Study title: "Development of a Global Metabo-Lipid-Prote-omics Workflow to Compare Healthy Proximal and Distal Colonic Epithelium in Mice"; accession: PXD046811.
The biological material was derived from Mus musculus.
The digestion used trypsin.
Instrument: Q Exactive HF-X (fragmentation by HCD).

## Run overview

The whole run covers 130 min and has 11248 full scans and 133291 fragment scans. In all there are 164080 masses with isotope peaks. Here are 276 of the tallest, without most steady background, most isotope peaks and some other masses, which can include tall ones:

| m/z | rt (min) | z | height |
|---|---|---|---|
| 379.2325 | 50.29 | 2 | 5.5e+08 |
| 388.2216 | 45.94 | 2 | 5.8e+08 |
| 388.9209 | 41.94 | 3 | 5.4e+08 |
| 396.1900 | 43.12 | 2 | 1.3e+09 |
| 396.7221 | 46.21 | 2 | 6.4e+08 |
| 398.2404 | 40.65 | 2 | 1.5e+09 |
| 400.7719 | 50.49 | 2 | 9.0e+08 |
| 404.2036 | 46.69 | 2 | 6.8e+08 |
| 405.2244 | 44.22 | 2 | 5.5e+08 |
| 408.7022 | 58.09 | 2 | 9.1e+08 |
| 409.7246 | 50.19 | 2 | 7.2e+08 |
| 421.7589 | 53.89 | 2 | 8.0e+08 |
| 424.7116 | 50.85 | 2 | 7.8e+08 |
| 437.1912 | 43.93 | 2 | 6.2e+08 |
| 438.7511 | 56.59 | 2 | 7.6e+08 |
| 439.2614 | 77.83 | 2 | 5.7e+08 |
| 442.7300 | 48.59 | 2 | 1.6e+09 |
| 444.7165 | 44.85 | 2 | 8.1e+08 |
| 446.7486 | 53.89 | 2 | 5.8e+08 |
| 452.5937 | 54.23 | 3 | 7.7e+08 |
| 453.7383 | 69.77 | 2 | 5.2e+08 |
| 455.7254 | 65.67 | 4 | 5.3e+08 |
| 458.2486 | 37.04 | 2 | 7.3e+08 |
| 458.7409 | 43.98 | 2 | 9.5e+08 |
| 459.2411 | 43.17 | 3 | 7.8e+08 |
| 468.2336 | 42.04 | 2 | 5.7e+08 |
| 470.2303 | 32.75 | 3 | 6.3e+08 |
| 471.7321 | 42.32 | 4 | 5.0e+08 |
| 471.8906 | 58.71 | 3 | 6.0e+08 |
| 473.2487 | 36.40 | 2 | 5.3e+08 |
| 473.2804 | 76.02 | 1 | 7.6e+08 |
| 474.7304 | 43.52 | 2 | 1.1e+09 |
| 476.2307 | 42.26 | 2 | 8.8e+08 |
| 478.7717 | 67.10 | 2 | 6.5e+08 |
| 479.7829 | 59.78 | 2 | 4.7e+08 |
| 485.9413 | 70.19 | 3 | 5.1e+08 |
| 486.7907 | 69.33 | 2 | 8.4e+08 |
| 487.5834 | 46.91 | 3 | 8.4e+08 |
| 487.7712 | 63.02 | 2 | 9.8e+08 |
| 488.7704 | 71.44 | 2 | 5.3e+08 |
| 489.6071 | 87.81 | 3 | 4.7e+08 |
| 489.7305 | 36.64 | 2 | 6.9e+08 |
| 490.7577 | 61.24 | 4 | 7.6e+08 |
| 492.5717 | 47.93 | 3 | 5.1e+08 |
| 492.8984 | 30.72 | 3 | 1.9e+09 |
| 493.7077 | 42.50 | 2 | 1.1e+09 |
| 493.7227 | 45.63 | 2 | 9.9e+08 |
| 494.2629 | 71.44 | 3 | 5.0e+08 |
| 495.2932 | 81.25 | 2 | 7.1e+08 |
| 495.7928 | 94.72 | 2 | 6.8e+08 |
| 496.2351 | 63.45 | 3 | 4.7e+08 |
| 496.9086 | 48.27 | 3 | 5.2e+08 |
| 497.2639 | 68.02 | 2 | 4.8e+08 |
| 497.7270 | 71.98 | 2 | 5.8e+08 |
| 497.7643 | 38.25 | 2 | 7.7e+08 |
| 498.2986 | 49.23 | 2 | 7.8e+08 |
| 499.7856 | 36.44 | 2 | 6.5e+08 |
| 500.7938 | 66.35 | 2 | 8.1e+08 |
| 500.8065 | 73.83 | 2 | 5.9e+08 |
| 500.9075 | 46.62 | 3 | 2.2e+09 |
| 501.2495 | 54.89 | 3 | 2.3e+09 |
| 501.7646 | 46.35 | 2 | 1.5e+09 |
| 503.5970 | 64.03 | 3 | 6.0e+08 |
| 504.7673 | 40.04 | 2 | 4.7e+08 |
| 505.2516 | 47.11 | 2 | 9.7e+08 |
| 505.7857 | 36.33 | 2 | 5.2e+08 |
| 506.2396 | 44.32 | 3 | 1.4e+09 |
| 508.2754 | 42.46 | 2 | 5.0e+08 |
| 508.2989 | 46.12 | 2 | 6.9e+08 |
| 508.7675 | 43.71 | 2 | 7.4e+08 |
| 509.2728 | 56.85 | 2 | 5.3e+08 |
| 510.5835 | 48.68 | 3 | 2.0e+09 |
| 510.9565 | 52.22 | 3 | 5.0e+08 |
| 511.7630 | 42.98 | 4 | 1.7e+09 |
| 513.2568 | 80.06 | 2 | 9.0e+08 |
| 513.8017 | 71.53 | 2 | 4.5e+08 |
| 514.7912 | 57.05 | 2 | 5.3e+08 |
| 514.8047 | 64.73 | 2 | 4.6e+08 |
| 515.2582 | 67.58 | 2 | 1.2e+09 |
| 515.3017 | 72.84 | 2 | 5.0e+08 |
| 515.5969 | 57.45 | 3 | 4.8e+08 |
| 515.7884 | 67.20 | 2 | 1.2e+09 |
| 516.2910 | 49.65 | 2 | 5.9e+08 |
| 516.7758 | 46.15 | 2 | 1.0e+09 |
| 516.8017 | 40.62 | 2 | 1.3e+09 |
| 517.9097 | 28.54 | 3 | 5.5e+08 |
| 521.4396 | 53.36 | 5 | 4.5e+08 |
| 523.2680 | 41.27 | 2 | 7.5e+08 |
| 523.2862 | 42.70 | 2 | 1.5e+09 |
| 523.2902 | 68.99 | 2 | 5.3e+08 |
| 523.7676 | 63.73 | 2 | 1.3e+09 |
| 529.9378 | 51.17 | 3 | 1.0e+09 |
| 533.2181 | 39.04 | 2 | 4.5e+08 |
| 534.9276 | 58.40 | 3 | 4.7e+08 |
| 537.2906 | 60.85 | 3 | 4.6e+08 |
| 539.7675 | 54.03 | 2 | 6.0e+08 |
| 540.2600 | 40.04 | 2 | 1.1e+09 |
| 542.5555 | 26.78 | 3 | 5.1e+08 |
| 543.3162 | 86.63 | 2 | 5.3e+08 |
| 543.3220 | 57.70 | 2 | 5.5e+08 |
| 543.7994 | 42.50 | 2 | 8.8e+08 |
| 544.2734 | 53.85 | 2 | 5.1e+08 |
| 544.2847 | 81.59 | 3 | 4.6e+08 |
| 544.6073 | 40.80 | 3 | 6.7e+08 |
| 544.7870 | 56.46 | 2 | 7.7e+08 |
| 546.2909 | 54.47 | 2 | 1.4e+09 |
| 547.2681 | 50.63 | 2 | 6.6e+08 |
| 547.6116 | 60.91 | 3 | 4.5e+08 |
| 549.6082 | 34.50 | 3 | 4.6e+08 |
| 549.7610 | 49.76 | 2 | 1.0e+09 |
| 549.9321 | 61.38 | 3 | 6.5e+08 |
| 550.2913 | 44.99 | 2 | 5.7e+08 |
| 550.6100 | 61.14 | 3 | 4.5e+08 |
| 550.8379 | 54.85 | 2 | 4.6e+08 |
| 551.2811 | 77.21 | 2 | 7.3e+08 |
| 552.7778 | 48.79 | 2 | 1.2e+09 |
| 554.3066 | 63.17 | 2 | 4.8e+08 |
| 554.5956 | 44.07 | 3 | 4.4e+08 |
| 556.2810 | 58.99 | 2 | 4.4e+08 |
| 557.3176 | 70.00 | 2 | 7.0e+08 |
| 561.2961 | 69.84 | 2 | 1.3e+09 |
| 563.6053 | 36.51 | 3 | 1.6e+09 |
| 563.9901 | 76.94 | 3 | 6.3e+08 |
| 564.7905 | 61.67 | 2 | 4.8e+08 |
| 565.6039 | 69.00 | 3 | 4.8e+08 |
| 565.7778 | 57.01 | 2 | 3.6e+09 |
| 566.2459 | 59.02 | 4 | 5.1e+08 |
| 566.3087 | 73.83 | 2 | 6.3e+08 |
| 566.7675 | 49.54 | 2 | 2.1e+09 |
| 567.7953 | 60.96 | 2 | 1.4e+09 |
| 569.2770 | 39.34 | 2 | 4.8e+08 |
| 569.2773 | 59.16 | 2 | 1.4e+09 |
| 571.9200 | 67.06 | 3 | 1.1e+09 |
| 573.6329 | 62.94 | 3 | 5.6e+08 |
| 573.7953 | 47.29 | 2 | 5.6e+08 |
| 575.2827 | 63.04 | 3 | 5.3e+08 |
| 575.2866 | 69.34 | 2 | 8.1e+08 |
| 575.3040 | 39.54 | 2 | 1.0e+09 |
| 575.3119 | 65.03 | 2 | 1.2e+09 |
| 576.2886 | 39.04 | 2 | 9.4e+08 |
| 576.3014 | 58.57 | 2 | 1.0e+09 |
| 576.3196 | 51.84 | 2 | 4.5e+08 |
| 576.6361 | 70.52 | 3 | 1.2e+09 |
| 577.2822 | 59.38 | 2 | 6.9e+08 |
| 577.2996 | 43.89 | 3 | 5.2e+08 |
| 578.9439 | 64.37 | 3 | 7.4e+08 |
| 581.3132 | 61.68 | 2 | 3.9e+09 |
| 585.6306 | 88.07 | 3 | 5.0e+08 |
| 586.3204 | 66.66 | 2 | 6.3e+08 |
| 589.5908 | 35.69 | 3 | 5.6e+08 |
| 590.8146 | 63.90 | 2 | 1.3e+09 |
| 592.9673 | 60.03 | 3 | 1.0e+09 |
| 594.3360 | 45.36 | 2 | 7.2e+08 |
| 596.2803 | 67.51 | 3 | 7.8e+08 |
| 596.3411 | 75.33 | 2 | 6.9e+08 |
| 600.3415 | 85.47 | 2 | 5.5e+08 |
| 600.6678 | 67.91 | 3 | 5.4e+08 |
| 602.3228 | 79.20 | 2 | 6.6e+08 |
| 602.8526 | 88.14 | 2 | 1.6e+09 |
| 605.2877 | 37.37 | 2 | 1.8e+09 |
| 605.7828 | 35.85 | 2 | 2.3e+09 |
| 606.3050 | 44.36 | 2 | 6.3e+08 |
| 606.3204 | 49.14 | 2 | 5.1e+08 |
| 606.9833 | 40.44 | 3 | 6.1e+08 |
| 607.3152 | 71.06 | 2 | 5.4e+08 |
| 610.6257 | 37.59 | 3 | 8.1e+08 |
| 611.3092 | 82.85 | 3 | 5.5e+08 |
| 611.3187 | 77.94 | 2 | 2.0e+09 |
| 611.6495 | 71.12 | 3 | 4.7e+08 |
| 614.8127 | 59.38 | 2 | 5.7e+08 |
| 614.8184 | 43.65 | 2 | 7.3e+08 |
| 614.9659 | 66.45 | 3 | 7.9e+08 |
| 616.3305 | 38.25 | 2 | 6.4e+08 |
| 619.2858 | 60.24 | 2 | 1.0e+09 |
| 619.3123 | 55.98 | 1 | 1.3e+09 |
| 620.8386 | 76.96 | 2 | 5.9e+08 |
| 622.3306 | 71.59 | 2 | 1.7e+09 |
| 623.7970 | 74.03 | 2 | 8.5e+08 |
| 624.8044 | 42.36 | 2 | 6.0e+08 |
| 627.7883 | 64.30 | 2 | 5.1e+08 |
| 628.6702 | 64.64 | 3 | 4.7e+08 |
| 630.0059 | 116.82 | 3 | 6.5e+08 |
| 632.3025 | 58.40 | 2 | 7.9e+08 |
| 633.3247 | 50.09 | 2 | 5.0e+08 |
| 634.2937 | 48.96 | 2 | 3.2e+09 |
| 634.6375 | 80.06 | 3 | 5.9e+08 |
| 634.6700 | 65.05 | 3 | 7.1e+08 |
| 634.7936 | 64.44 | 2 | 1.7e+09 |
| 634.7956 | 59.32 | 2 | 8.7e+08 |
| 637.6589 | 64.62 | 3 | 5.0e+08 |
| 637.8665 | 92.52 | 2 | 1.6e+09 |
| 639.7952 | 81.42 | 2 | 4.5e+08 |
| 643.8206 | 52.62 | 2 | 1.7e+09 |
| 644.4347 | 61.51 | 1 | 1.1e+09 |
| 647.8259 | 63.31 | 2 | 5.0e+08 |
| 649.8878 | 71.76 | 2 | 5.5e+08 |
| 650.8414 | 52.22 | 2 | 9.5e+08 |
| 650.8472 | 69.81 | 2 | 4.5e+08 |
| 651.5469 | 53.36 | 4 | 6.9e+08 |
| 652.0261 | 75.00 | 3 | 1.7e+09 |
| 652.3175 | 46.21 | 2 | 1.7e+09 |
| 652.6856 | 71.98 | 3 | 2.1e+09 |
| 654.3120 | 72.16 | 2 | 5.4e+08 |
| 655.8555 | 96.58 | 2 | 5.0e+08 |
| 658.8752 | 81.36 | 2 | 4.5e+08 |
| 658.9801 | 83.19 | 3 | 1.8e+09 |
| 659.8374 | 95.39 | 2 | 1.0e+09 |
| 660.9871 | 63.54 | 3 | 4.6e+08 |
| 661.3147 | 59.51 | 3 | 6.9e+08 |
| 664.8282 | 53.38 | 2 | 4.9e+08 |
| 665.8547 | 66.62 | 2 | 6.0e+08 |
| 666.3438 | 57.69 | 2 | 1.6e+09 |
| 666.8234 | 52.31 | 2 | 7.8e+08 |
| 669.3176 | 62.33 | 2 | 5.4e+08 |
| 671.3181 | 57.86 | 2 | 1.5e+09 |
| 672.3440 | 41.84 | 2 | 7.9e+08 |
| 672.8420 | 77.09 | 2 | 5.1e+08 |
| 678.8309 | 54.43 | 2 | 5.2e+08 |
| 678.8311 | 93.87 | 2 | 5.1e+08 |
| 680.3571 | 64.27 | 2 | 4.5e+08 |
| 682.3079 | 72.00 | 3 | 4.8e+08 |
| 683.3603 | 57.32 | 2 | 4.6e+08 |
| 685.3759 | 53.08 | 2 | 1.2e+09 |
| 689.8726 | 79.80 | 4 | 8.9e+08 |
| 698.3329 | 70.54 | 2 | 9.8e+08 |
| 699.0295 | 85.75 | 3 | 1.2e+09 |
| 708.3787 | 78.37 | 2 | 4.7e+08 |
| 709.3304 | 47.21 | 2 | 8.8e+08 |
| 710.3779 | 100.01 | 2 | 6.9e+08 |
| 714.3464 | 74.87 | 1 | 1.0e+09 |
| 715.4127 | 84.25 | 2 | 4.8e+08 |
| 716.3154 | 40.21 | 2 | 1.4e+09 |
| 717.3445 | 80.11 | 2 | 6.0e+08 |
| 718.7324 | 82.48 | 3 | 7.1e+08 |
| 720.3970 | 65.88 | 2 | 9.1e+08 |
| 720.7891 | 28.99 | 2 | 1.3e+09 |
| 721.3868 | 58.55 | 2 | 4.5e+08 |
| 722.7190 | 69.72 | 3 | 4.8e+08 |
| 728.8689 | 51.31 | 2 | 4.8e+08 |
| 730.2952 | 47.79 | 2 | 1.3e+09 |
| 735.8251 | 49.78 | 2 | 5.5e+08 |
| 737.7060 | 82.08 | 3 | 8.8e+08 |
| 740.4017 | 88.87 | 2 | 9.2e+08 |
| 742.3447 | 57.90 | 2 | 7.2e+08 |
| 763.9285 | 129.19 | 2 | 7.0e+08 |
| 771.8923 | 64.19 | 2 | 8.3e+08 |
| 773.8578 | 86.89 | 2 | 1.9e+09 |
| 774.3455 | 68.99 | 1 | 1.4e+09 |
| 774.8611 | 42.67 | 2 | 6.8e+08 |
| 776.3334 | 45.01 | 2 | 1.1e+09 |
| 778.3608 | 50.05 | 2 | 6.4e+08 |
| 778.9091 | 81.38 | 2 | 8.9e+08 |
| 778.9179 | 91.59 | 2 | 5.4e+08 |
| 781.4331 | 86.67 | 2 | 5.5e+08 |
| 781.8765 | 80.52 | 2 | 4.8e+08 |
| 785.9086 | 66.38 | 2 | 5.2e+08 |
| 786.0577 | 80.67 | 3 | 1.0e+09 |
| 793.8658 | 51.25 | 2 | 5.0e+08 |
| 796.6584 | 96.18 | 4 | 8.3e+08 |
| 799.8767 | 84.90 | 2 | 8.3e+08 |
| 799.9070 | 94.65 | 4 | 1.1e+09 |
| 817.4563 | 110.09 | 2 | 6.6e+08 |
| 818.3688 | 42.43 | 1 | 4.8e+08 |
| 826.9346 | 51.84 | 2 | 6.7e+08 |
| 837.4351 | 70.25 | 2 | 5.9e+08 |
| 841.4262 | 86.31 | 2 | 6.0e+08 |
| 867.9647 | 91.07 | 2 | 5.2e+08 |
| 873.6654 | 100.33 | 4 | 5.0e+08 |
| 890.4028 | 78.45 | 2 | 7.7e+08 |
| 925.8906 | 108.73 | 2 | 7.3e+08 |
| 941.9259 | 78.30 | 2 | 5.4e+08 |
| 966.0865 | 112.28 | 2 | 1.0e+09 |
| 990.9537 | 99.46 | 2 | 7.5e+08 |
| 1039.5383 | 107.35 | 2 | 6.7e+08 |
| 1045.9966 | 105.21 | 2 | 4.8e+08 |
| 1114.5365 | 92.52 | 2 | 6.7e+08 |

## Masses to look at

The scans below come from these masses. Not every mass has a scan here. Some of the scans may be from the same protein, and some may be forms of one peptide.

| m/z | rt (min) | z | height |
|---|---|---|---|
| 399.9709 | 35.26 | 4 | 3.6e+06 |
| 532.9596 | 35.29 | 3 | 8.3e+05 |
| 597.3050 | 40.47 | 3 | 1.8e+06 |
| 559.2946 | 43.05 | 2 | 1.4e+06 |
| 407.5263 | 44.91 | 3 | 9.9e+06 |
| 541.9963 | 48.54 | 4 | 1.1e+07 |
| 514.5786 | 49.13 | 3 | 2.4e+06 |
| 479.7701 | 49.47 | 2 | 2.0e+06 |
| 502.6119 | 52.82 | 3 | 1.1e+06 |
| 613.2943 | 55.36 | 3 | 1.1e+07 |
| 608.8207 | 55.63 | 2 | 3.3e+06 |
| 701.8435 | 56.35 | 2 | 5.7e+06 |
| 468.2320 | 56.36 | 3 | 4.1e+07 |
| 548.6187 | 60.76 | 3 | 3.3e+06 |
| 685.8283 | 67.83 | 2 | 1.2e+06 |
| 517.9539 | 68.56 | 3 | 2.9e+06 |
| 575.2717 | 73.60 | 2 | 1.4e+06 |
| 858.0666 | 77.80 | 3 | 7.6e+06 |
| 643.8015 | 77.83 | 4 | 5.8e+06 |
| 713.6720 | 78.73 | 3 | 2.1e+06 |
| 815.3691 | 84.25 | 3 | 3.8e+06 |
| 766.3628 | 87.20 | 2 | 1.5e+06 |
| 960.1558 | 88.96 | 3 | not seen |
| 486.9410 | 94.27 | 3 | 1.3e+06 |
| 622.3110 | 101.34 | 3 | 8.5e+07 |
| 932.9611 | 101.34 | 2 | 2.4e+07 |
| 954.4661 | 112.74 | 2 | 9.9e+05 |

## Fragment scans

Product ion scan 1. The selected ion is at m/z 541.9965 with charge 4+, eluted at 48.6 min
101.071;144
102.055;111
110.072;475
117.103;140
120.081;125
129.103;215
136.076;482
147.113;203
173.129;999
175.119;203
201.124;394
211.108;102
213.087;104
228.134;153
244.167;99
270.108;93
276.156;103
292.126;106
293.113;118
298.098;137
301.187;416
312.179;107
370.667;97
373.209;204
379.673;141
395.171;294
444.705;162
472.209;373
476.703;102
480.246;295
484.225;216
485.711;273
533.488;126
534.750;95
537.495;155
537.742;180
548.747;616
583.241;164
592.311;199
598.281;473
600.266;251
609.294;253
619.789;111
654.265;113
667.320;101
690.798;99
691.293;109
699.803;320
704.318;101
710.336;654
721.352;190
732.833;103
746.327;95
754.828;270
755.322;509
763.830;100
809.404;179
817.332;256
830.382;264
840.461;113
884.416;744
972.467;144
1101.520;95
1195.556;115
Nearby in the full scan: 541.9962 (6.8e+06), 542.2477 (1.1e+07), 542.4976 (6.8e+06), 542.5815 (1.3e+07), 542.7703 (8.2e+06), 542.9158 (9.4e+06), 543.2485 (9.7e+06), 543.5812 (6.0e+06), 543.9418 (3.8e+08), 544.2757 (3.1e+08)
Possible identities:
* RFFESYHEVPDGTQC[+57.0215]HR 99%
Source protein: NADH dehydrogenase [ubiquinone] 1 alpha subcomplex subunit 11 (Ndufa11, Q9D8B4)
Peak annotations:
Imm-Q	101.07
Imm-E	102.06
Imm-H	110.07
Imm-F	120.08
Imm-Y	136.08
y1	175.12
internal PDG	270.11
y4-NH3 2+	292.13
y2	312.18
y6-H2O 2+	370.67
y6 2+	379.67
y3	472.21
y8-H2O 2+	476.70
b7 2+	484.23
y8 2+	485.71
parent-H2O 4+	537.50
parent-NH3 4+	537.74
b8 2+	548.75
y4-NH3	583.24
b9 2+	598.28
y4	600.27
b5	667.32
b11 2+	704.32
b12 2+	732.83
b6	830.38
b9	1195.56
Probable co-eluting peptide: SIYEYQPGK, charge 2, m/z 542.77; its peaks: y1 147.11, b2 201.12, y3 301.19, y5 592.31, y6 721.35, y7 884.42

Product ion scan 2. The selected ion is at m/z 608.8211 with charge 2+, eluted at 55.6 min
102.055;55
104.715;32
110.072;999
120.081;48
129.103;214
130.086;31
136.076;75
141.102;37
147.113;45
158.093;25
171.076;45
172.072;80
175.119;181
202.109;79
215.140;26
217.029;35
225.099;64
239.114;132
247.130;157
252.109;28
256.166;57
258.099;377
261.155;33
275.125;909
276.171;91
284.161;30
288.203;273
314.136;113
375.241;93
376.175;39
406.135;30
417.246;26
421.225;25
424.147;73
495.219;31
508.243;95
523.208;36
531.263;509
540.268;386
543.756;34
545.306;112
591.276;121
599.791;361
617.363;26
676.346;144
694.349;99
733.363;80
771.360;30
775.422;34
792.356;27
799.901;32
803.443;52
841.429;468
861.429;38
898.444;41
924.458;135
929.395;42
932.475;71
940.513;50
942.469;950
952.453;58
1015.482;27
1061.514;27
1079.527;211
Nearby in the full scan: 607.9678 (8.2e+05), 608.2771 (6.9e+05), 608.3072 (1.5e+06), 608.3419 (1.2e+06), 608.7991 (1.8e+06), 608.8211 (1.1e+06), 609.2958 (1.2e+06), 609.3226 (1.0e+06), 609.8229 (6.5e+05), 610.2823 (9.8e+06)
Possible identities:
* GNLEWLDKNK 90%
Source protein: Vacuolar protein-sorting-associated protein 25 (Vps25, Q9CQ80)
Peak annotations:
Imm-E	102.06
y1-H2O	129.10
y1-NH3	130.09
y1	147.11
b2	172.07
y2	261.16
y5	617.36
y6	803.44

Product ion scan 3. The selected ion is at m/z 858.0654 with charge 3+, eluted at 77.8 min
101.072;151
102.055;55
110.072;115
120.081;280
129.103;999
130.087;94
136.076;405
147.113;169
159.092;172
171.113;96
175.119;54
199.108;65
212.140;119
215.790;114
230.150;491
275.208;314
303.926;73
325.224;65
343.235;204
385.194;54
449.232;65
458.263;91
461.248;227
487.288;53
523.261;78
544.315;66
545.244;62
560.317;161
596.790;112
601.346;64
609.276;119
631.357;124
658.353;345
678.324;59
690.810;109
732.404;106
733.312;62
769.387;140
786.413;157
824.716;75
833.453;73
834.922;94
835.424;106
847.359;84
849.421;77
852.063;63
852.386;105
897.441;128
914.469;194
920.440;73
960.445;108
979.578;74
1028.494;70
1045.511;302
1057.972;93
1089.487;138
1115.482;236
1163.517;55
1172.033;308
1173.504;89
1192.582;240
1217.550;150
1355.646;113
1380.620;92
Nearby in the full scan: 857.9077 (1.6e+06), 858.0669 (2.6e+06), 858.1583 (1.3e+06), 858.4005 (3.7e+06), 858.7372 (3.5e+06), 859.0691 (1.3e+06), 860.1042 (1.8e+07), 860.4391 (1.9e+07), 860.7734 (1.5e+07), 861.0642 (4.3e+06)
Possible identities:
* TKIDC[+57.0215]DNLEQYFMQQGGGPDKK 99%
Source protein: ATP-dependent RNA helicase DDX1 (Ddx1, Q91VR5)
Peak annotations:
Imm-Q	101.07
Imm-E	102.06
Imm-F	120.08
y1-H2O	129.10
y1-NH3	130.09
Imm-Y	136.08
y1	147.11
b2-H2O	212.14
b2	230.15
y2	275.21
b3-H2O	325.22
b3	343.24
y8-NH3 2+	385.19
y9-NH3 2+	449.23
b4	458.26
y4	487.29
y10 2+	523.26
y5	544.32
b9 2+	545.24
y11 2+	596.79
b10 2+	609.28
y7	658.35
y12 2+	678.32
b11 2+	690.81
b6	733.31
y8-NH3	769.39
y8	786.41
b7	847.36
parent-H2O 3+	852.06
parent-NH3 3+	852.39
y9-NH3	897.44
y9	914.47
y16 2+	920.44
b8	960.45
y10-NH3	1028.49
y10	1045.51
y18 2+	1057.97
b9	1089.49
y19 2+	1115.48
y20-NH3 2+	1163.52
y20 2+	1172.03
y11	1192.58
b10	1217.55
y12	1355.65
b11	1380.62

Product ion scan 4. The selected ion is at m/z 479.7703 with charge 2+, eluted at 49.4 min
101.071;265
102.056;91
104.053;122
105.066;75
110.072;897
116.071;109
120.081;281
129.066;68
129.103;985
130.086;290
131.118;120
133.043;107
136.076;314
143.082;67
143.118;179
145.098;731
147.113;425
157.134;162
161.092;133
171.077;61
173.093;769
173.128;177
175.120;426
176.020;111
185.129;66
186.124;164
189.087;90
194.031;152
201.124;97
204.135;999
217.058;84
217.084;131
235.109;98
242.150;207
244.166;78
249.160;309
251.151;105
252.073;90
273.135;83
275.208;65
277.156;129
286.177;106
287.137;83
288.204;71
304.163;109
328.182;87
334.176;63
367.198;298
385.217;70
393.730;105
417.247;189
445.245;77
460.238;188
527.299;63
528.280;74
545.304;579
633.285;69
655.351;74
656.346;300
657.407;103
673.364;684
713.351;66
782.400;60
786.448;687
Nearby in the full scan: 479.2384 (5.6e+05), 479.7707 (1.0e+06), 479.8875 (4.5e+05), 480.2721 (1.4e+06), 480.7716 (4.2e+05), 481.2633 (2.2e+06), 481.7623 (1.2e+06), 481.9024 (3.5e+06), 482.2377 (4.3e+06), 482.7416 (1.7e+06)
Possible identities:
* TALQQLER 99%
Source protein: Dual specificity calcium/calmodulin-dependent 3',5'-cyclic nucleotide phosphodiesterase 1B (Pde1b, Q01065)
Peak annotations:
Imm-Q	101.07
Imm-E	102.06
a2	145.10
b2	173.09
y1	175.12
b3	286.18
y2-NH3	287.14
y2	304.16
y5-H2O 2+	328.18
y6-NH3 2+	385.22
y6 2+	393.73
y3	417.25
y4-H2O	527.30
y4-NH3	528.28
y4	545.30
y5-H2O	655.35
y5	673.36
y6	786.45

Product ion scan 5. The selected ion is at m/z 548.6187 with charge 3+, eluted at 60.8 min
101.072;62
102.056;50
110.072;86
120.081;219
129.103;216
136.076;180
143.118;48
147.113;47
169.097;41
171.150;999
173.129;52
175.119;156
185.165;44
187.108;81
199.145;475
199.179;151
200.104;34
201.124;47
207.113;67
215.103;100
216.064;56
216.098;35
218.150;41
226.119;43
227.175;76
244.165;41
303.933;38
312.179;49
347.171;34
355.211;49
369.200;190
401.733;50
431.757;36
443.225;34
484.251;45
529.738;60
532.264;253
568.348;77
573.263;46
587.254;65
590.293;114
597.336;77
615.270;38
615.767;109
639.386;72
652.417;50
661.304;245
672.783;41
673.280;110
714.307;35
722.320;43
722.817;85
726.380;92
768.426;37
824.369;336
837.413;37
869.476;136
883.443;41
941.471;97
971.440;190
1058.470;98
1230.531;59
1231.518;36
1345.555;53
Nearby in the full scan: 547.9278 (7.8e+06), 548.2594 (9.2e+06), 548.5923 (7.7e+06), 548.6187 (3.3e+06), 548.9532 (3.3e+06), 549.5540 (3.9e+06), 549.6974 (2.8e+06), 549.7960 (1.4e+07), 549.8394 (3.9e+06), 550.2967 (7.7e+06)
Possible identities:
* DKAQFLSQELEHAK 99%
Source protein: Filamin A-interacting protein 1-like (Filip1l, Q6P6L0)
Peak annotations:
Imm-Q	101.07
Imm-E	102.06
Imm-H	110.07
Imm-F	120.08
y1-H2O	129.10
y1	147.11
y2-NH3	201.12
y2	218.15
b2-H2O	226.12
y3	355.21
b4	443.23
y4	484.25
b5-NH3	573.26
b5	590.29
y5	597.34
y6	726.38
y7-NH3	837.41
y8	941.47

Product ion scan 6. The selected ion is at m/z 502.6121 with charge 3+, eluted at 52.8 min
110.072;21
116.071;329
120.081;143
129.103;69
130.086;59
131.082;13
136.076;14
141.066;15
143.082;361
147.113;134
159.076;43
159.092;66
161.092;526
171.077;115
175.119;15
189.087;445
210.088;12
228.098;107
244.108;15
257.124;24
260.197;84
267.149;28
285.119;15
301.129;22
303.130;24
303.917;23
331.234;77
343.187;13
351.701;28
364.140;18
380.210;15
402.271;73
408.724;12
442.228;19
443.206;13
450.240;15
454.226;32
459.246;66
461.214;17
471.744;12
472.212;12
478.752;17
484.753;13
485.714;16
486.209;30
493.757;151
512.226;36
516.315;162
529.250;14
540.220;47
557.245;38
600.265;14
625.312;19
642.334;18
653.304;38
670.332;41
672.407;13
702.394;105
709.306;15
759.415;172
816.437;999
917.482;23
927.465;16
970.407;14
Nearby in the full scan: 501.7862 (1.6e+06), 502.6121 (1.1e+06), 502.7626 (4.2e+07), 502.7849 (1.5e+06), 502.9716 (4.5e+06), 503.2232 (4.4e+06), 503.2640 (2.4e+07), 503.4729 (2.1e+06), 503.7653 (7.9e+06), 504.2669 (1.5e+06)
Possible identities: no peptide assigned
A peptide near this m/z would explain some peaks: STGGWNAALK, charge 2, m/z 502.76; its peaks: y1 147.11, b2 189.09, y2 260.20, b4 303.13, y3 331.23, y4 402.27, y5 516.32, y6 702.39, y7 759.42, y8 816.44, y9 917.48

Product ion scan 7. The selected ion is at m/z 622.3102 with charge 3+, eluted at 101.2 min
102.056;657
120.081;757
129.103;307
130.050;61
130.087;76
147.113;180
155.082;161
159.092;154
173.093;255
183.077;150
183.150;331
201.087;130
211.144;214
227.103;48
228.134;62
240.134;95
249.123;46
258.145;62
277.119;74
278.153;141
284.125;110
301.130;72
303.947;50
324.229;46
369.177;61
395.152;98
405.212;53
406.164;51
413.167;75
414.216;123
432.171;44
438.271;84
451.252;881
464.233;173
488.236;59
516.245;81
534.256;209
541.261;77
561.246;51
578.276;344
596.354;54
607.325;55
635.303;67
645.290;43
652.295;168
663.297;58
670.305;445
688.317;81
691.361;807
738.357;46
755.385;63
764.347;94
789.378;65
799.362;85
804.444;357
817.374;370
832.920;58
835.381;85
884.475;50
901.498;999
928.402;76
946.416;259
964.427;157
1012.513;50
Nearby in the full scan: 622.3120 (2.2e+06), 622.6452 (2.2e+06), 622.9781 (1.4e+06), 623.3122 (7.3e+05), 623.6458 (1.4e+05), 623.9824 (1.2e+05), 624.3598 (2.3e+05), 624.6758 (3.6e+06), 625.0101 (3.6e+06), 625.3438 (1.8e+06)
Possible identities:
* EATEKEFEPLLNWMK 99%
Source protein: Endoplasmin (Hsp90b1, P08113)
Peak annotations:
a1	102.06
Imm-F	120.08
y1-H2O	129.10
y1-NH3	130.09
y1	147.11
Imm-W	159.09
a2	173.09
b2-H2O	183.08
internal PL-CO	183.15
b2	201.09
internal PL	211.14
internal EP	227.10
internal LN	228.13
internal EK-H2O	240.13
internal EF-CO	249.12
internal EK	258.15
internal EF	277.12
y2	278.15
b3-H2O	284.13
internal NW	301.13
internal PLL	324.23
internal KEF	405.21
internal EFE	406.16
b4-H2O	413.17
internal LNW	414.22
internal NWM	432.17
internal PLLN	438.27
y7 2+	451.25
y3	464.23
internal TEKE	488.24
internal EKEF	534.26
b5-H2O	541.26
y4-NH3	561.25
y4	578.28
b6-H2O	670.31
b6	688.32
y5	691.36
y6	804.44
b7-H2O	817.37
y13 2+	832.92
b7	835.38
y7-NH3	884.48
y7	901.50
b8-H2O	946.42
b8	964.43

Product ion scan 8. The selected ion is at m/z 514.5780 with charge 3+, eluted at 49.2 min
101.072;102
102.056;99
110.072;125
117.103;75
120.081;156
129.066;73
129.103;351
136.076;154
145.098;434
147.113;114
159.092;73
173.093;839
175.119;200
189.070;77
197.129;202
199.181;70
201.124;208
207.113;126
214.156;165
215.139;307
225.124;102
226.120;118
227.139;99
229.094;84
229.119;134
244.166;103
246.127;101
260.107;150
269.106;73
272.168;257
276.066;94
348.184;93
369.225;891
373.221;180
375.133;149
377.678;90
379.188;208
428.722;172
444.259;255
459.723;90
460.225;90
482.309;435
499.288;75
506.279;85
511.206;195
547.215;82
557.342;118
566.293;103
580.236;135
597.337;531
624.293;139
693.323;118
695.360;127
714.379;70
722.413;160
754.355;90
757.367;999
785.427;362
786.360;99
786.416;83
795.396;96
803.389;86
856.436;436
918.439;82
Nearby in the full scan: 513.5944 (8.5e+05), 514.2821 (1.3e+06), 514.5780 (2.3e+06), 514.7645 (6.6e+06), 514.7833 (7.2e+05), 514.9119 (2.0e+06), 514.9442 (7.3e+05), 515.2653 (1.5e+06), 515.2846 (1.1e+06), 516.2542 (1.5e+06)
Possible identities:
* MHNQIPQITC[+57.0215]DGK 90%
Source protein: ATP-dependent RNA helicase DDX1 (Ddx1, Q91VR5)
Peak annotations:
Imm-Q	101.07
Imm-H	110.07
y1-H2O	129.10
y1	147.11
b2	269.11
y8 2+	459.72
y8 2+ M+1	460.23
b4	511.21
y5	580.24
b5	624.29
y6	693.32
y8	918.44
Probable co-eluting peptide: TAVC[+57.0215]DIPPR, charge 2, m/z 514.76; its peaks: b2 173.09, y1 175.12, y3 369.23, y4 482.31, b5 547.22, y5 597.34, y6 757.37, y7 856.44

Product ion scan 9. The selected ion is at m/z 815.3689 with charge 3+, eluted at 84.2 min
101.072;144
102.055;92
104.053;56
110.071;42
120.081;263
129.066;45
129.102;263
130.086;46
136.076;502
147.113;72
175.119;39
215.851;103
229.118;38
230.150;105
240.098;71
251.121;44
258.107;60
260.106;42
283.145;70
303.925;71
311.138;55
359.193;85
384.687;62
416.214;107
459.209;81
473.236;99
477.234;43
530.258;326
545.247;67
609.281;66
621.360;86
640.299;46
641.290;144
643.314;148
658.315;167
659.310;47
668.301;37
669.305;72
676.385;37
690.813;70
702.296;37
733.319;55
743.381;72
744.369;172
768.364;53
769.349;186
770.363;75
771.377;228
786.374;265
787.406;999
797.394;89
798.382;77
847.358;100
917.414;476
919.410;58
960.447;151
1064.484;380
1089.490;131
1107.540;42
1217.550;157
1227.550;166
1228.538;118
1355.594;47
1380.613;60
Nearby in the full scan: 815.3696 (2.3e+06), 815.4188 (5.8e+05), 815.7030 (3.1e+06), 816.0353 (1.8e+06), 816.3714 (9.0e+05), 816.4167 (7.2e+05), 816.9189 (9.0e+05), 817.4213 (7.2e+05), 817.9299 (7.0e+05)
Relative to scan 3, this peptide measures about 128.09 Da lighter. The peaks in common include scan 3's b8, b9, b9 2+, b10, b10 2+, b11, b11 2+ and y1. Moved by the same mass: that scan's y4 to 359.19 (y3 here), y7 to 530.26 (y6 here), y8 to 658.32 (y7 here), y9 to 786.37 (y8 here), y10 to 917.41 (y9 here).
Possible identities:
* TKIDC[+57.0215]DNLEQYFMQQGGGPDK 99%
Source protein: ATP-dependent RNA helicase DDX1 (Ddx1, Q91VR5)
Peak annotations:
Imm-Q	101.07
Imm-E	102.06
Imm-M	104.05
Imm-F	120.08
y1-H2O	129.10
y1-NH3	130.09
Imm-Y	136.08
y1	147.11
internal ID	229.12
b2	230.15
internal EQ-H2O	240.10
internal EQ	258.11
internal MQ	260.11
internal YF-CO	283.15
internal YF	311.14
y3	359.19
y8-H2O 2+	384.69
y4	416.21
y9 2+	459.21
y5	473.24
y6	530.26
b9 2+	545.25
b10 2+	609.28
y7-NH3	641.29
y7	658.32
y12-H2O 2+	669.31
b11 2+	690.81
b6	733.32
y8-H2O	768.36
y8-NH3	769.35
y8	786.37
b7	847.36
y9	917.41
b8	960.45
y10	1064.48
b9	1089.49
b10	1217.55
y11	1227.55
b11	1380.61

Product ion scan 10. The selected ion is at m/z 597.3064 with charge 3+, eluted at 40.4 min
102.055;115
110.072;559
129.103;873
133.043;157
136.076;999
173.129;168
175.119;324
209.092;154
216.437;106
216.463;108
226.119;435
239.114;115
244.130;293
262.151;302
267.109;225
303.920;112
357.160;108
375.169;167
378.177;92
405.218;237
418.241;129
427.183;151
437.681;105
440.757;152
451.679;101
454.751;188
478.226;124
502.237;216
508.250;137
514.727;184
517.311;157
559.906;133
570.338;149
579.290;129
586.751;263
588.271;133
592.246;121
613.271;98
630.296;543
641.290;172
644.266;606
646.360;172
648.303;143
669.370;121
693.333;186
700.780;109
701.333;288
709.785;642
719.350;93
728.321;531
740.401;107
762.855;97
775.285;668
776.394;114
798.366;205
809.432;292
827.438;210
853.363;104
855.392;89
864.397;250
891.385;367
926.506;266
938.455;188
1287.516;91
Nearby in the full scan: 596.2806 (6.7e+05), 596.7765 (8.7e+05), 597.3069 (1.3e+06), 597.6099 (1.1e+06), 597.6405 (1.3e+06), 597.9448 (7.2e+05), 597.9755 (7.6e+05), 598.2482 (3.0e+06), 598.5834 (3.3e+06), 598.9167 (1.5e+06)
Possible identities: not identified

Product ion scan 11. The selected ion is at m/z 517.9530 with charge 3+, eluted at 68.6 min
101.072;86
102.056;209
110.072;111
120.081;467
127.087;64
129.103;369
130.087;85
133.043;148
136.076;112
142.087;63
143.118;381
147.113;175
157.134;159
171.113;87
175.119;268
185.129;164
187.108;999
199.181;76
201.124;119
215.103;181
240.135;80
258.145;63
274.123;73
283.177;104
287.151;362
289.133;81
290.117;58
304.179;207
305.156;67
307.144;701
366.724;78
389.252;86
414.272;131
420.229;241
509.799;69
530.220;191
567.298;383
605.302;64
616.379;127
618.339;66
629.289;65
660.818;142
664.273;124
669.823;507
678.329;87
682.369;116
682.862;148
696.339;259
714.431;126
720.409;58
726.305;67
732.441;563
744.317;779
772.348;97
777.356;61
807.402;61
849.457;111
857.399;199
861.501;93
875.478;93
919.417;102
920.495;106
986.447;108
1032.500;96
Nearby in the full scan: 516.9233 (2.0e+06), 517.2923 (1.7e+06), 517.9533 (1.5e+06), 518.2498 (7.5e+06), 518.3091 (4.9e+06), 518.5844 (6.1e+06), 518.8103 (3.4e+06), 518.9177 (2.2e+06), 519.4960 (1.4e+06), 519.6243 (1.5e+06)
Possible identities:
* GLQQHLC[+57.0215]VVQLTR 90%
Source protein: N-alpha-acetyltransferase 25, NatB auxiliary subunit (Naa25, Q8BWZ3)
Peak annotations:
Imm-Q	101.07
Imm-H	110.07
Imm-C(cam)	133.04
a2	143.12
b2	171.11
y1	175.12
y3	389.25
y5	616.38
y10-H2O 2+	618.34
y11-H2O 2+	682.37
y11-NH3 2+	682.86
y7	875.48
Probable co-eluting peptide: DVEREDIEFIC[+57.0215]K, charge 3, m/z 518.25; its peaks: y1 147.11, b2 215.10, y2 307.14, y3 420.23, y4 567.30, b5 629.29, y5 696.34, b6 744.32, b7 857.40, b8 986.45

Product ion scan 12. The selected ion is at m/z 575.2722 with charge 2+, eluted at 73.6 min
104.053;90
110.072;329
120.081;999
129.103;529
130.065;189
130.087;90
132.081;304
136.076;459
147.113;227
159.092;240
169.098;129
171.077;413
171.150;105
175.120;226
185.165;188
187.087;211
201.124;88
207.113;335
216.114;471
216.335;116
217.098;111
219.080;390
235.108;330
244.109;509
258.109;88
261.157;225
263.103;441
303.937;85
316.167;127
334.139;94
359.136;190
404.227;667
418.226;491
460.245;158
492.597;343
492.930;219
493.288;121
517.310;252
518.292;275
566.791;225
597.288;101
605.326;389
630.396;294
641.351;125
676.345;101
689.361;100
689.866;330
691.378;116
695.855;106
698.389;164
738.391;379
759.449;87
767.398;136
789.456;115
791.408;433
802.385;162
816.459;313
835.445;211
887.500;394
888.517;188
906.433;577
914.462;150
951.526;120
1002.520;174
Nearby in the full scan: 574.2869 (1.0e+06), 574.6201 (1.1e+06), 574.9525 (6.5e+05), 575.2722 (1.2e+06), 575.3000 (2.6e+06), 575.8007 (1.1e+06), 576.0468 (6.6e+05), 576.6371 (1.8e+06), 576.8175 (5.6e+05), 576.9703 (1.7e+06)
Possible identities:
* GWDWSSGINK 99%
Source protein: Folate receptor beta (Folr2, Q05685)
Peak annotations:
y1-H2O	129.10
y1-NH3	130.09
y1	147.11
Imm-W	159.09
a2	216.11
b2	244.11
y2	261.16
b3	359.14
y5	518.29
y6	605.33
y7	791.41
y8	906.43
Probable co-eluting peptide: FDAGELITQR, charge 2, m/z 575.30; its peaks: y1 175.12, b2 263.10, b3 334.14, y3 404.23, y4 517.31, y5 630.40, y7 816.46, y8 887.50, y9 1002.52

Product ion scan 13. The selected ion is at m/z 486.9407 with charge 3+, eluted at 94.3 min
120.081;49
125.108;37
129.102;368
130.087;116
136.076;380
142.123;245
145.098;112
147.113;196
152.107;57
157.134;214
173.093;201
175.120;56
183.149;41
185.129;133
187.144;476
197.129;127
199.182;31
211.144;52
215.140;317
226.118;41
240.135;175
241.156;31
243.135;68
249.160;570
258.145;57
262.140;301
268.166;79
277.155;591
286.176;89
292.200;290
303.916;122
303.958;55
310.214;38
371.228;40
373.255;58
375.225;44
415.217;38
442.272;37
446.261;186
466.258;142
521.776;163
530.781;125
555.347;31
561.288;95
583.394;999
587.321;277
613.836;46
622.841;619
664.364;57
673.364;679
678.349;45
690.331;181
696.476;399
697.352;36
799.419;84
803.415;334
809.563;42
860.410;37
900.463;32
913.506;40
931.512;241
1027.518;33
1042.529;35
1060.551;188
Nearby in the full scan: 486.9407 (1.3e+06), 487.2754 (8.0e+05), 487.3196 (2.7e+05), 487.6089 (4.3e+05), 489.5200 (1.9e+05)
Possible identities:
* ITALEKLEDALDK 99%
Source protein: Filamin A-interacting protein 1-like (Filip1l, Q6P6L0)
Peak annotations:
y1-H2O	129.10
y1-NH3	130.09
internal TA-CO	145.10
y1	147.11
internal AL-CO	157.13
internal TA	173.09
internal AL	185.13
a2	187.14
b2-H2O	197.13
b2	215.14
internal EK-H2O	240.14
internal LE	243.14
internal EK	258.15
y2	262.14
b3-H2O	268.17
b3	286.18
internal LEK	371.23
y3	375.23
internal TALE	415.22
y4	446.26
y8 2+	466.26
y9-H2O 2+	521.78
y9 2+	530.78
y5	561.29
y10 2+	587.32
y11-H2O 2+	613.84
y11 2+	622.84
y12-H2O 2+	664.36
y12 2+	673.36
y6	690.33
y7	803.42
y8-H2O	913.51
y8	931.51
y9	1060.55

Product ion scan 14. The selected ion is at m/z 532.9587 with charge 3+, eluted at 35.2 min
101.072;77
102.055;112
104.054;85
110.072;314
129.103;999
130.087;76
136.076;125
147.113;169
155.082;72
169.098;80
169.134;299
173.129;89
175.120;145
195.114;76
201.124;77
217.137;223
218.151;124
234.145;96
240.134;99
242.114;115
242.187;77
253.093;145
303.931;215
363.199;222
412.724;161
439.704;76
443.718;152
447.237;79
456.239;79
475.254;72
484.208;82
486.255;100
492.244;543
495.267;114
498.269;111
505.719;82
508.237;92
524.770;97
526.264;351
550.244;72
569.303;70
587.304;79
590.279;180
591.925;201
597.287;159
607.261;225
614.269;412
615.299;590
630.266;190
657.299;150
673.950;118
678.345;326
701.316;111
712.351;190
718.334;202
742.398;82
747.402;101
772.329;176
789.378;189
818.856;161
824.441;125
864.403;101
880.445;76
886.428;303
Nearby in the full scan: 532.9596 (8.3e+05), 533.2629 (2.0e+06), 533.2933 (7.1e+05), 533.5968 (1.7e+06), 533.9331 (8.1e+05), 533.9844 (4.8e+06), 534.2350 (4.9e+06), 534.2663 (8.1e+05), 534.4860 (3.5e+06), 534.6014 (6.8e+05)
Possible identities:
* LKAEEEKGHDLLSK 90%
Source protein: Filamin A-interacting protein 1-like (Filip1l, Q6P6L0)
Peak annotations:
Imm-E	102.06
Imm-H	110.07
y1-H2O	129.10
y1-NH3	130.09
y1	147.11
y2	234.15
b2	242.19
y13 3+	495.27
y10-H2O 2+	569.30
y12 2+	678.35
y13 2+	742.40
Probable co-eluting peptide: KEDLEPPAQDQEAK, charge 3, m/z 533.26; its peaks: y2 218.15, y4 475.25, b4 486.26, y5 590.28, b5 615.30, b6 712.35, y6 718.33, y7 789.38, b8 880.45, y8 886.43

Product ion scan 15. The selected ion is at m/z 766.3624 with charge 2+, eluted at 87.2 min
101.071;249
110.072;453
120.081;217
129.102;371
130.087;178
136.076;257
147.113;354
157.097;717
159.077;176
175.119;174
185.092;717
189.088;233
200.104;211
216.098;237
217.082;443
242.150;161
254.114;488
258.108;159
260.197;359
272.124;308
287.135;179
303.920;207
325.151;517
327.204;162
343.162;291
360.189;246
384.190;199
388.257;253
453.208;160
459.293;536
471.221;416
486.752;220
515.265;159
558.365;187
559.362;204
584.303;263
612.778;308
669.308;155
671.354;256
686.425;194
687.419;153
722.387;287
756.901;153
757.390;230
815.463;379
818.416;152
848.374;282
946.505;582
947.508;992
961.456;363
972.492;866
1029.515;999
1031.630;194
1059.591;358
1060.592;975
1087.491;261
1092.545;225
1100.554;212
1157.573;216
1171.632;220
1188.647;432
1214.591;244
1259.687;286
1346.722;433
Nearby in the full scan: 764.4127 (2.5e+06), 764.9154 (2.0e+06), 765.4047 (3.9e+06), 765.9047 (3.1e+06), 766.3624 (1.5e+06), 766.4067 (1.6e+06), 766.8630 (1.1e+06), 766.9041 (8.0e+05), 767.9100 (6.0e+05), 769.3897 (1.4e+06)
Possible identities:
* SETGGAGPGFTFTFR 99%
Source protein: DnaJ homolog subfamily B member 2 (Dnajb2, Q9QYI5)
Peak annotations:
Imm-F	120.08
y1	175.12
a2	189.09
internal TGG	216.10
b2	217.08
internal TGGA	287.14
y8 2+	486.75
y9 2+	515.27
y5	671.35
y6	818.42
y8	972.49
y9	1029.52
y10	1100.55
y11	1157.57
y12	1214.59
Probable co-eluting peptide: SPSAQLMEQVAQLK, charge 2, m/z 765.41; its peaks: y1 147.11, b2 185.09, y2 260.20, b3 272.12, b4 343.16, y3 388.26, y4 459.29, b5 471.22, y5 558.37, b6 584.30, y6 686.43, y7 815.46, y8 946.51, y9 1059.59

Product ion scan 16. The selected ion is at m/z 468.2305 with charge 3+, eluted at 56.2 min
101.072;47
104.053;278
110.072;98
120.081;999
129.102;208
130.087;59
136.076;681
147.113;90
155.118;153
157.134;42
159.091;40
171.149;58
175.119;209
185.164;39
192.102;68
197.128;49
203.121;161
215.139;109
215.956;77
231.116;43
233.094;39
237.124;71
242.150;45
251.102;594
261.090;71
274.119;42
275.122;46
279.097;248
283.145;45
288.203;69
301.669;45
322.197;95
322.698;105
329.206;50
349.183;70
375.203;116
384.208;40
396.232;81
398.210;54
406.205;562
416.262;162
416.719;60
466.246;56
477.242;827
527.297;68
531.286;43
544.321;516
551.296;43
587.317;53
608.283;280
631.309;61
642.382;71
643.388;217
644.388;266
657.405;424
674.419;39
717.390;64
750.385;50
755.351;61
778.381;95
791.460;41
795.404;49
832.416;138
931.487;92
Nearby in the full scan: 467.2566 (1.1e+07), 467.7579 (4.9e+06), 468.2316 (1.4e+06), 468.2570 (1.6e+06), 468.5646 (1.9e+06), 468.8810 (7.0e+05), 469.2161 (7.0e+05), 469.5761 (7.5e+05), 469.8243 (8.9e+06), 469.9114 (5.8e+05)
Possible identities:
* QDKIYFMAGSSR 99%
Source protein: Endoplasmin (Hsp90b1, P08113)
Peak annotations:
a1	101.07
Imm-M	104.05
Imm-F	120.08
Imm-Y	136.08
y1	175.12
y3	349.18
b6 2+	398.21
y4	406.21
y5	477.24
y6	608.28
b5-NH3	631.31
y7	755.35
b6-NH3	778.38
b6	795.40

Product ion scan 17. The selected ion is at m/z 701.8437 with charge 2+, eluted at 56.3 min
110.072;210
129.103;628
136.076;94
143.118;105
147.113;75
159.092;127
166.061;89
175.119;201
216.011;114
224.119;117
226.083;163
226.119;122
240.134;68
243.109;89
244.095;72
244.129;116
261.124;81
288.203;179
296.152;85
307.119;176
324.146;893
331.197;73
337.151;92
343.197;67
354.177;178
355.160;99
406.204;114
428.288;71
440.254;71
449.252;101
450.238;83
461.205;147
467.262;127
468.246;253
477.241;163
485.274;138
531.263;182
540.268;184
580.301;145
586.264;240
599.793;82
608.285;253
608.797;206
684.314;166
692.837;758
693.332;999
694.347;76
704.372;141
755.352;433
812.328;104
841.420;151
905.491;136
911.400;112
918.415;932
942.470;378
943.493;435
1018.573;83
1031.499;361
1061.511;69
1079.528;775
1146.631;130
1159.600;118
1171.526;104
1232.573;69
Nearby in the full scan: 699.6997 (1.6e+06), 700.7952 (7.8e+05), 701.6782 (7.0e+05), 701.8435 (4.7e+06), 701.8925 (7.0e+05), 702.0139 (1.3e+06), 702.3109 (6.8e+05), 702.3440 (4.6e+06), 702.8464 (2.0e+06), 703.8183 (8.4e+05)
The same neutral mass as scan 16, at another charge and at about the same time. Recurring here: that scan's y1, y4, y5, y6 and y7.
Possible identities:
* QDKIYFMAGSSR 99%
Source protein: Endoplasmin (Hsp90b1, P08113)
Peak annotations:
Imm-Y	136.08
y1	175.12
b2-H2O	226.08
b2	244.10
internal DK	244.13
b3-H2O	354.18
b3-NH3	355.16
y4	406.20
b4-H2O	467.26
b4-NH3	468.25
y5	477.24
b4	485.27
y10 2+	580.30
y6	608.29
parent-H2O 2+	692.84
parent-NH3 2+	693.33
y7	755.35
y8	918.42
y9	1031.50
y10	1159.60

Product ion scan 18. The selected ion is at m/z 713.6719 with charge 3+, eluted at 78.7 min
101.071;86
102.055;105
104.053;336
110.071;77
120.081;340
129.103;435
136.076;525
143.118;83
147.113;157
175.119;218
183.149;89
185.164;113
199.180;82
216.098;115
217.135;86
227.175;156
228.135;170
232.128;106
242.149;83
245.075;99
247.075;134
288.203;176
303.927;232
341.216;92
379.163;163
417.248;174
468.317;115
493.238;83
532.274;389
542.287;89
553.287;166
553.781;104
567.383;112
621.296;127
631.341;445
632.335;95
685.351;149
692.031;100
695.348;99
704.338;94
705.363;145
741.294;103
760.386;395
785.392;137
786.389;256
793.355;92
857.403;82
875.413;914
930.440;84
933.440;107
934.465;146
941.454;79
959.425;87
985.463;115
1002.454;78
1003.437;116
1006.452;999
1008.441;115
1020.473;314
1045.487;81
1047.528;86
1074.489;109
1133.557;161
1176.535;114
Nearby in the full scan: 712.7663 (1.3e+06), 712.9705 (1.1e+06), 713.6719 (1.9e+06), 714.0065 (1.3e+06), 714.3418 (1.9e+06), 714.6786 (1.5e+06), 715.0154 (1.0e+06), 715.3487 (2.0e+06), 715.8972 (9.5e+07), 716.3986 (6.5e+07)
Possible identities:
* INKGEYGNSGIMDEVDELR 99%
Source protein: Filamin A-interacting protein 1-like (Filip1l, Q6P6L0)
Peak annotations:
Imm-E	102.06
Imm-M	104.05
Imm-Y	136.08
y1	175.12
b2	228.14
internal MD	247.08
y2	288.20
y3	417.25
y4	532.27
y5	631.34
b6	705.36
y6	760.39
y7-H2O	857.40
y7	875.41
y8	1006.45
b10	1020.47
b11	1133.56

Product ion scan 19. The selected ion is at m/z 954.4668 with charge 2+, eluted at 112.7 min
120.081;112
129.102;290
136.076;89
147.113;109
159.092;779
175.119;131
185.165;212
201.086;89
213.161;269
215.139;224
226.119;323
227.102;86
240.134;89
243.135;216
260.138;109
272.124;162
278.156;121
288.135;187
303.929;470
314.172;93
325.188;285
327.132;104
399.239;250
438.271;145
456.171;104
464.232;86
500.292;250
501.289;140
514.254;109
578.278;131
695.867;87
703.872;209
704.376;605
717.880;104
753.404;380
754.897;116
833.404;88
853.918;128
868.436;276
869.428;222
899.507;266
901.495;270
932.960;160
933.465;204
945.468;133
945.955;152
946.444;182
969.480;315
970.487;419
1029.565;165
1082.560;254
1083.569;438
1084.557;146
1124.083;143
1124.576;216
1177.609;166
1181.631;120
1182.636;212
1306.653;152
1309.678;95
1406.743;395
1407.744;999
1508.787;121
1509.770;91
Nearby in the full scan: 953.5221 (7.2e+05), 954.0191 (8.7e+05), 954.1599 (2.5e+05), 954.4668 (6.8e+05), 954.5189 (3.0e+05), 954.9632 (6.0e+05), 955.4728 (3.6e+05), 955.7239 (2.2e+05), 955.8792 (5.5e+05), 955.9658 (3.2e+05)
Against scan 7, the neutral mass is about 43.01 Da heavier. The peaks in common include scan 7's y1, y2, y3, y4 and y7.
Possible identities:
* [+43.0058]-EATEKEFEPLLNWMK 60%
* another sequence or form 40%
Source protein: Endoplasmin (Hsp90b1, P08113), if the peptide is right
Peak annotations:
Imm-F	120.08
y1-H2O	129.10
y1	147.11
Imm-W	159.09
y2	278.16
b3-H2O	327.13
internal PLLN	438.27
b4-H2O	456.17
y3	464.23
y4	578.28
y11 2+	717.88
y14 2+	868.44
y7	901.50
parent-H2O 2+	945.47
parent-NH3 2+	945.96
y9	1177.61
y10	1306.65

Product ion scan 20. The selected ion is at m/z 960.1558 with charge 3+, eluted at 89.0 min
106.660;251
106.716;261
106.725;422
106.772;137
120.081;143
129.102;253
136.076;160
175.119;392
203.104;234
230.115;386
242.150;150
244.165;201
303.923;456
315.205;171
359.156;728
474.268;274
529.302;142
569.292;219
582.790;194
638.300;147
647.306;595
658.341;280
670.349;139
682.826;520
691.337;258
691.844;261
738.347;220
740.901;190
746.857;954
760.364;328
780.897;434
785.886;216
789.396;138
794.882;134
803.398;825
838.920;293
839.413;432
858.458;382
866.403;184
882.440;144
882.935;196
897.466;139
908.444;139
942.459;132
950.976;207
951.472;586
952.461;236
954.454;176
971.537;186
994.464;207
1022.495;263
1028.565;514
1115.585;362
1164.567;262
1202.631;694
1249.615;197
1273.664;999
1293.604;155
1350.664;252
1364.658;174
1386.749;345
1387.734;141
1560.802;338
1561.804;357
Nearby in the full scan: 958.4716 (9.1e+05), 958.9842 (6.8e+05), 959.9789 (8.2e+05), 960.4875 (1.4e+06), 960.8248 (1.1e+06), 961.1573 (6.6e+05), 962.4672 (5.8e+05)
Possible identities:
* KNHEEEVQGLEAQIASSGLTVEVDAPK 99%
Source protein: Keratin, type I cytoskeletal 18 (Krt18, P05784) (or a close relative)
Peak annotations:
y1-H2O	129.10
internal QI	242.15
y2	244.17
y3	315.21
y5	529.30
b10 2+	582.79
b5	638.30
b11 2+	647.31
y6	658.34
b12 2+	682.83
b13-NH3 2+	738.35
b13 2+	746.86
b14-NH3 2+	794.88
b14 2+	803.40
b15 2+	838.92
y8	858.46
b7	866.40
b16 2+	882.44
b16 2+ M+1	882.94
b18 2+	954.45
y9	971.54
b8	994.46
y10	1028.57
y11	1115.59
b10	1164.57
y12	1202.63
y13	1273.66
b11	1293.60
b12	1364.66
y14	1386.75
Probable co-eluting peptide: KDDPLTNLNTAFDVAER, charge 2, m/z 959.98; its peaks: y1 175.12, b3 359.16, y4 474.27, b5 569.29, b8 897.47, y8 908.44, y9 1022.50, y11 1249.62, y12 1350.66, y14 1560.80

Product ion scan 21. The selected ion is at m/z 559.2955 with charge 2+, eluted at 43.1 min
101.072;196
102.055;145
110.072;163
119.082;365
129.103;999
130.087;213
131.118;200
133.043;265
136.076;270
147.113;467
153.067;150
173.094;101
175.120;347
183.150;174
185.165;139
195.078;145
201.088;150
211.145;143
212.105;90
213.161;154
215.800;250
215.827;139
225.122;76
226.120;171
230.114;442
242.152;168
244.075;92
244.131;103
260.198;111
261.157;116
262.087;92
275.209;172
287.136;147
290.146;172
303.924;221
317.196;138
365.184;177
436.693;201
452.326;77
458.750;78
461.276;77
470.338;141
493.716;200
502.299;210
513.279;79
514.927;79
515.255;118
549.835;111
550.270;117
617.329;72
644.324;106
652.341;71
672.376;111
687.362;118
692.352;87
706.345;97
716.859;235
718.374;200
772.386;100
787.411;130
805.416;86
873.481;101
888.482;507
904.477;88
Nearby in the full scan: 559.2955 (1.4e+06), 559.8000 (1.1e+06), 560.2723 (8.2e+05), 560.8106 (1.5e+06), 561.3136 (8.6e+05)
Possible identities:
* TQGLTN[+0.9840]GALNK 99%
Source protein: Filamin A-interacting protein 1-like (Filip1l, Q6P6L0)
Peak annotations:
Imm-Q	101.07
y1-H2O	129.10
y1-NH3	130.09
y1	147.11
b2-H2O	212.11
b2	230.11
internal GAL	242.15
y2-NH3	244.13
y2	261.16
b3	287.14
y5	502.30
y6	617.33
y7	718.37
y9	888.48

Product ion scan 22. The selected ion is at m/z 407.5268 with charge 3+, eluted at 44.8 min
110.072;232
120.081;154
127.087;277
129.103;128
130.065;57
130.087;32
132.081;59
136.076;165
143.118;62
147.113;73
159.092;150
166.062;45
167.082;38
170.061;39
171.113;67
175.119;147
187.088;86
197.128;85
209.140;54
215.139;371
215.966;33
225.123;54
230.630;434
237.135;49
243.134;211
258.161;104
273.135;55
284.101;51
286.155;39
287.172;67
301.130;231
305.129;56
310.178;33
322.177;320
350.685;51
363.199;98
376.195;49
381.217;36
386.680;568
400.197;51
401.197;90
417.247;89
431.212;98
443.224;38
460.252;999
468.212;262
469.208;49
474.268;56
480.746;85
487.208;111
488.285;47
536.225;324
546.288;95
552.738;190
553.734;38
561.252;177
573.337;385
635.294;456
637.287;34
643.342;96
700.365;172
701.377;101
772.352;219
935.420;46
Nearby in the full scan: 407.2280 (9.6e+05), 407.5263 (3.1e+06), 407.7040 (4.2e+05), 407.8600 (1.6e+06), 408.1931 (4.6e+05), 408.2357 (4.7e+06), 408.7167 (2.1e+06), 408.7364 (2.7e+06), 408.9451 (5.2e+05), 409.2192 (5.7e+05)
Possible identities:
* VWYHVC[+57.0215]SNR 99%
Source protein: ATP-dependent RNA helicase DDX1 (Ddx1, Q91VR5)
Peak annotations:
Imm-H	110.07
Imm-Y	136.08
Imm-W	159.09
y1	175.12
a2	258.16
b2	286.16
y3	376.20
y6 2+	386.68
internal YHV	400.20
b3-H2O	431.21
y7 2+	468.21
internal WYH	487.21
y4	536.23
y8-NH3 2+	552.74
y8 2+	561.25
y5	635.29
y6	772.35
y7	935.42
Probable co-eluting peptide: LGPEIER, charge 2, m/z 407.23; its peaks: b2 171.11, y3 417.25, y4 546.29, y5 643.34, y6 700.37

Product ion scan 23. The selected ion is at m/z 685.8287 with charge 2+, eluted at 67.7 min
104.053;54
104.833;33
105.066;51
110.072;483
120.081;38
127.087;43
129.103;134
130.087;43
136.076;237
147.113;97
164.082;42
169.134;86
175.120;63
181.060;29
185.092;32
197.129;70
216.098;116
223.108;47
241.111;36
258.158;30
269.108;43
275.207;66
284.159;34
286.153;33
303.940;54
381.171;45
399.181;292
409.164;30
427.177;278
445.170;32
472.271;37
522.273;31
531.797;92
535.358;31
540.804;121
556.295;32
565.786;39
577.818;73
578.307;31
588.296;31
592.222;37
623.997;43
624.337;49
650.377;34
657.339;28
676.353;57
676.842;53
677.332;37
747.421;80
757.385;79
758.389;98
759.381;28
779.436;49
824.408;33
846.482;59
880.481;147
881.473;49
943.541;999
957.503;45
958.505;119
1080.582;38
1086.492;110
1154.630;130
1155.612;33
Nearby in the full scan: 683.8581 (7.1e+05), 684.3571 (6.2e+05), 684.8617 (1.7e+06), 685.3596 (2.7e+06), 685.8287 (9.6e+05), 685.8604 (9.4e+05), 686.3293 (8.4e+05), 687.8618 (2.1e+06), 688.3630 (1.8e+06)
Possible identities:
* [-17.0265]-QESYTEDFIKK 99%
Source protein: Small ribosomal subunit protein uS9m (Mrps9, Q9D7N3)
Peak annotations:
Imm-F	120.08
y1-H2O	129.10
y1-NH3	130.09
Imm-Y	136.08
y1	147.11
y2	275.21
y8 2+	522.27
y4	535.36
y9 2+	565.79
b5	592.22
y5	650.38
y6	779.44
y7	880.48
Probable co-eluting peptide: ASMHPVTAMLVGR, charge 2, m/z 685.36; its peaks: y1 175.12, b4 427.18, y7 747.42, y8 846.48, y9 943.54

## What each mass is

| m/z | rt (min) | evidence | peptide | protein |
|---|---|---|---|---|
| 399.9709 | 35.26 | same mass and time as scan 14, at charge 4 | LKAEEEKGHDLLSK | Filip1l |
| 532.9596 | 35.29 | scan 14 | LKAEEEKGHDLLSK | Filip1l |
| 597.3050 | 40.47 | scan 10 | not assigned | - |
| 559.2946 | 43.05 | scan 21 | TQGLTN[+0.9840]GALNK | Filip1l |
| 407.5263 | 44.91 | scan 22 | VWYHVC[+57.0215]SNR | Ddx1 |
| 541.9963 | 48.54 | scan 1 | RFFESYHEVPDGTQC[+57.0215]HR | Ndufa11 |
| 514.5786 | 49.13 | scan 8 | MHNQIPQITC[+57.0215]DGK | Ddx1 |
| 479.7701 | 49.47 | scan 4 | TALQQLER | Pde1b |
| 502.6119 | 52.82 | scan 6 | not assigned | - |
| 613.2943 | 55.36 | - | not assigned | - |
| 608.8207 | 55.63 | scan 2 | GNLEWLDKNK | Vps25 |
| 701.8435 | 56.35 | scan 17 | QDKIYFMAGSSR | Hsp90b1 |
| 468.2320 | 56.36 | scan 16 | QDKIYFMAGSSR | Hsp90b1 |
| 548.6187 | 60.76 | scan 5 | DKAQFLSQELEHAK | Filip1l |
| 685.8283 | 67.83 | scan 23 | [-17.0265]-QESYTEDFIKK | Mrps9 |
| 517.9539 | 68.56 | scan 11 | GLQQHLC[+57.0215]VVQLTR | Naa25 |
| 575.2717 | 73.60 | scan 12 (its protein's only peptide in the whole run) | GWDWSSGINK | Folr2 (rests on one peptide) |
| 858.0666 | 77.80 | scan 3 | TKIDC[+57.0215]DNLEQYFMQQGGGPDKK | Ddx1 |
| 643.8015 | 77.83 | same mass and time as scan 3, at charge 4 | TKIDC[+57.0215]DNLEQYFMQQGGGPDKK | Ddx1 |
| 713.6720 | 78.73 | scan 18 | INKGEYGNSGIMDEVDELR | Filip1l |
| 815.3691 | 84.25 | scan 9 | TKIDC[+57.0215]DNLEQYFMQQGGGPDK | Ddx1 |
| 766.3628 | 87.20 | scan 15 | SETGGAGPGFTFTFR | Dnajb2 |
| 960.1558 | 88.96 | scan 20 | KNHEEEVQGLEAQIASSGLTVEVDAPK | Krt18 (or a close relative) |
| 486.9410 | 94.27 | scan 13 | ITALEKLEDALDK | Filip1l |
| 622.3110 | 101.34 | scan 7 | EATEKEFEPLLNWMK | Hsp90b1 |
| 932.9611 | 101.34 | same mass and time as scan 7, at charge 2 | EATEKEFEPLLNWMK | Hsp90b1 |
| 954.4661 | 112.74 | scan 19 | [+43.0058]-EATEKEFEPLLNWMK (uncertain) | Hsp90b1, if the peptide is right |

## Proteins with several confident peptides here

- Scans 3, 8, 9 and 22: 4 peptides of ATP-dependent RNA helicase DDX1 (Ddx1, Q91VR5). These scans cover residues 387-399, 515-536 and 626-634 of its 740 residues.
- Scans 5, 13, 14, 18 and 21: 5 peptides of Filamin A-interacting protein 1-like (Filip1l, Q6P6L0). These scans cover residues 356-374, 422-434, 569-582, 666-679 and 1090-1100 of its 1131 residues.
- Scans 7, 16 and 17: 2 peptides of Endoplasmin (Hsp90b1, P08113). These scans cover residues 535-546 and 609-623 of its 802 residues. Scan 19 may belong here too.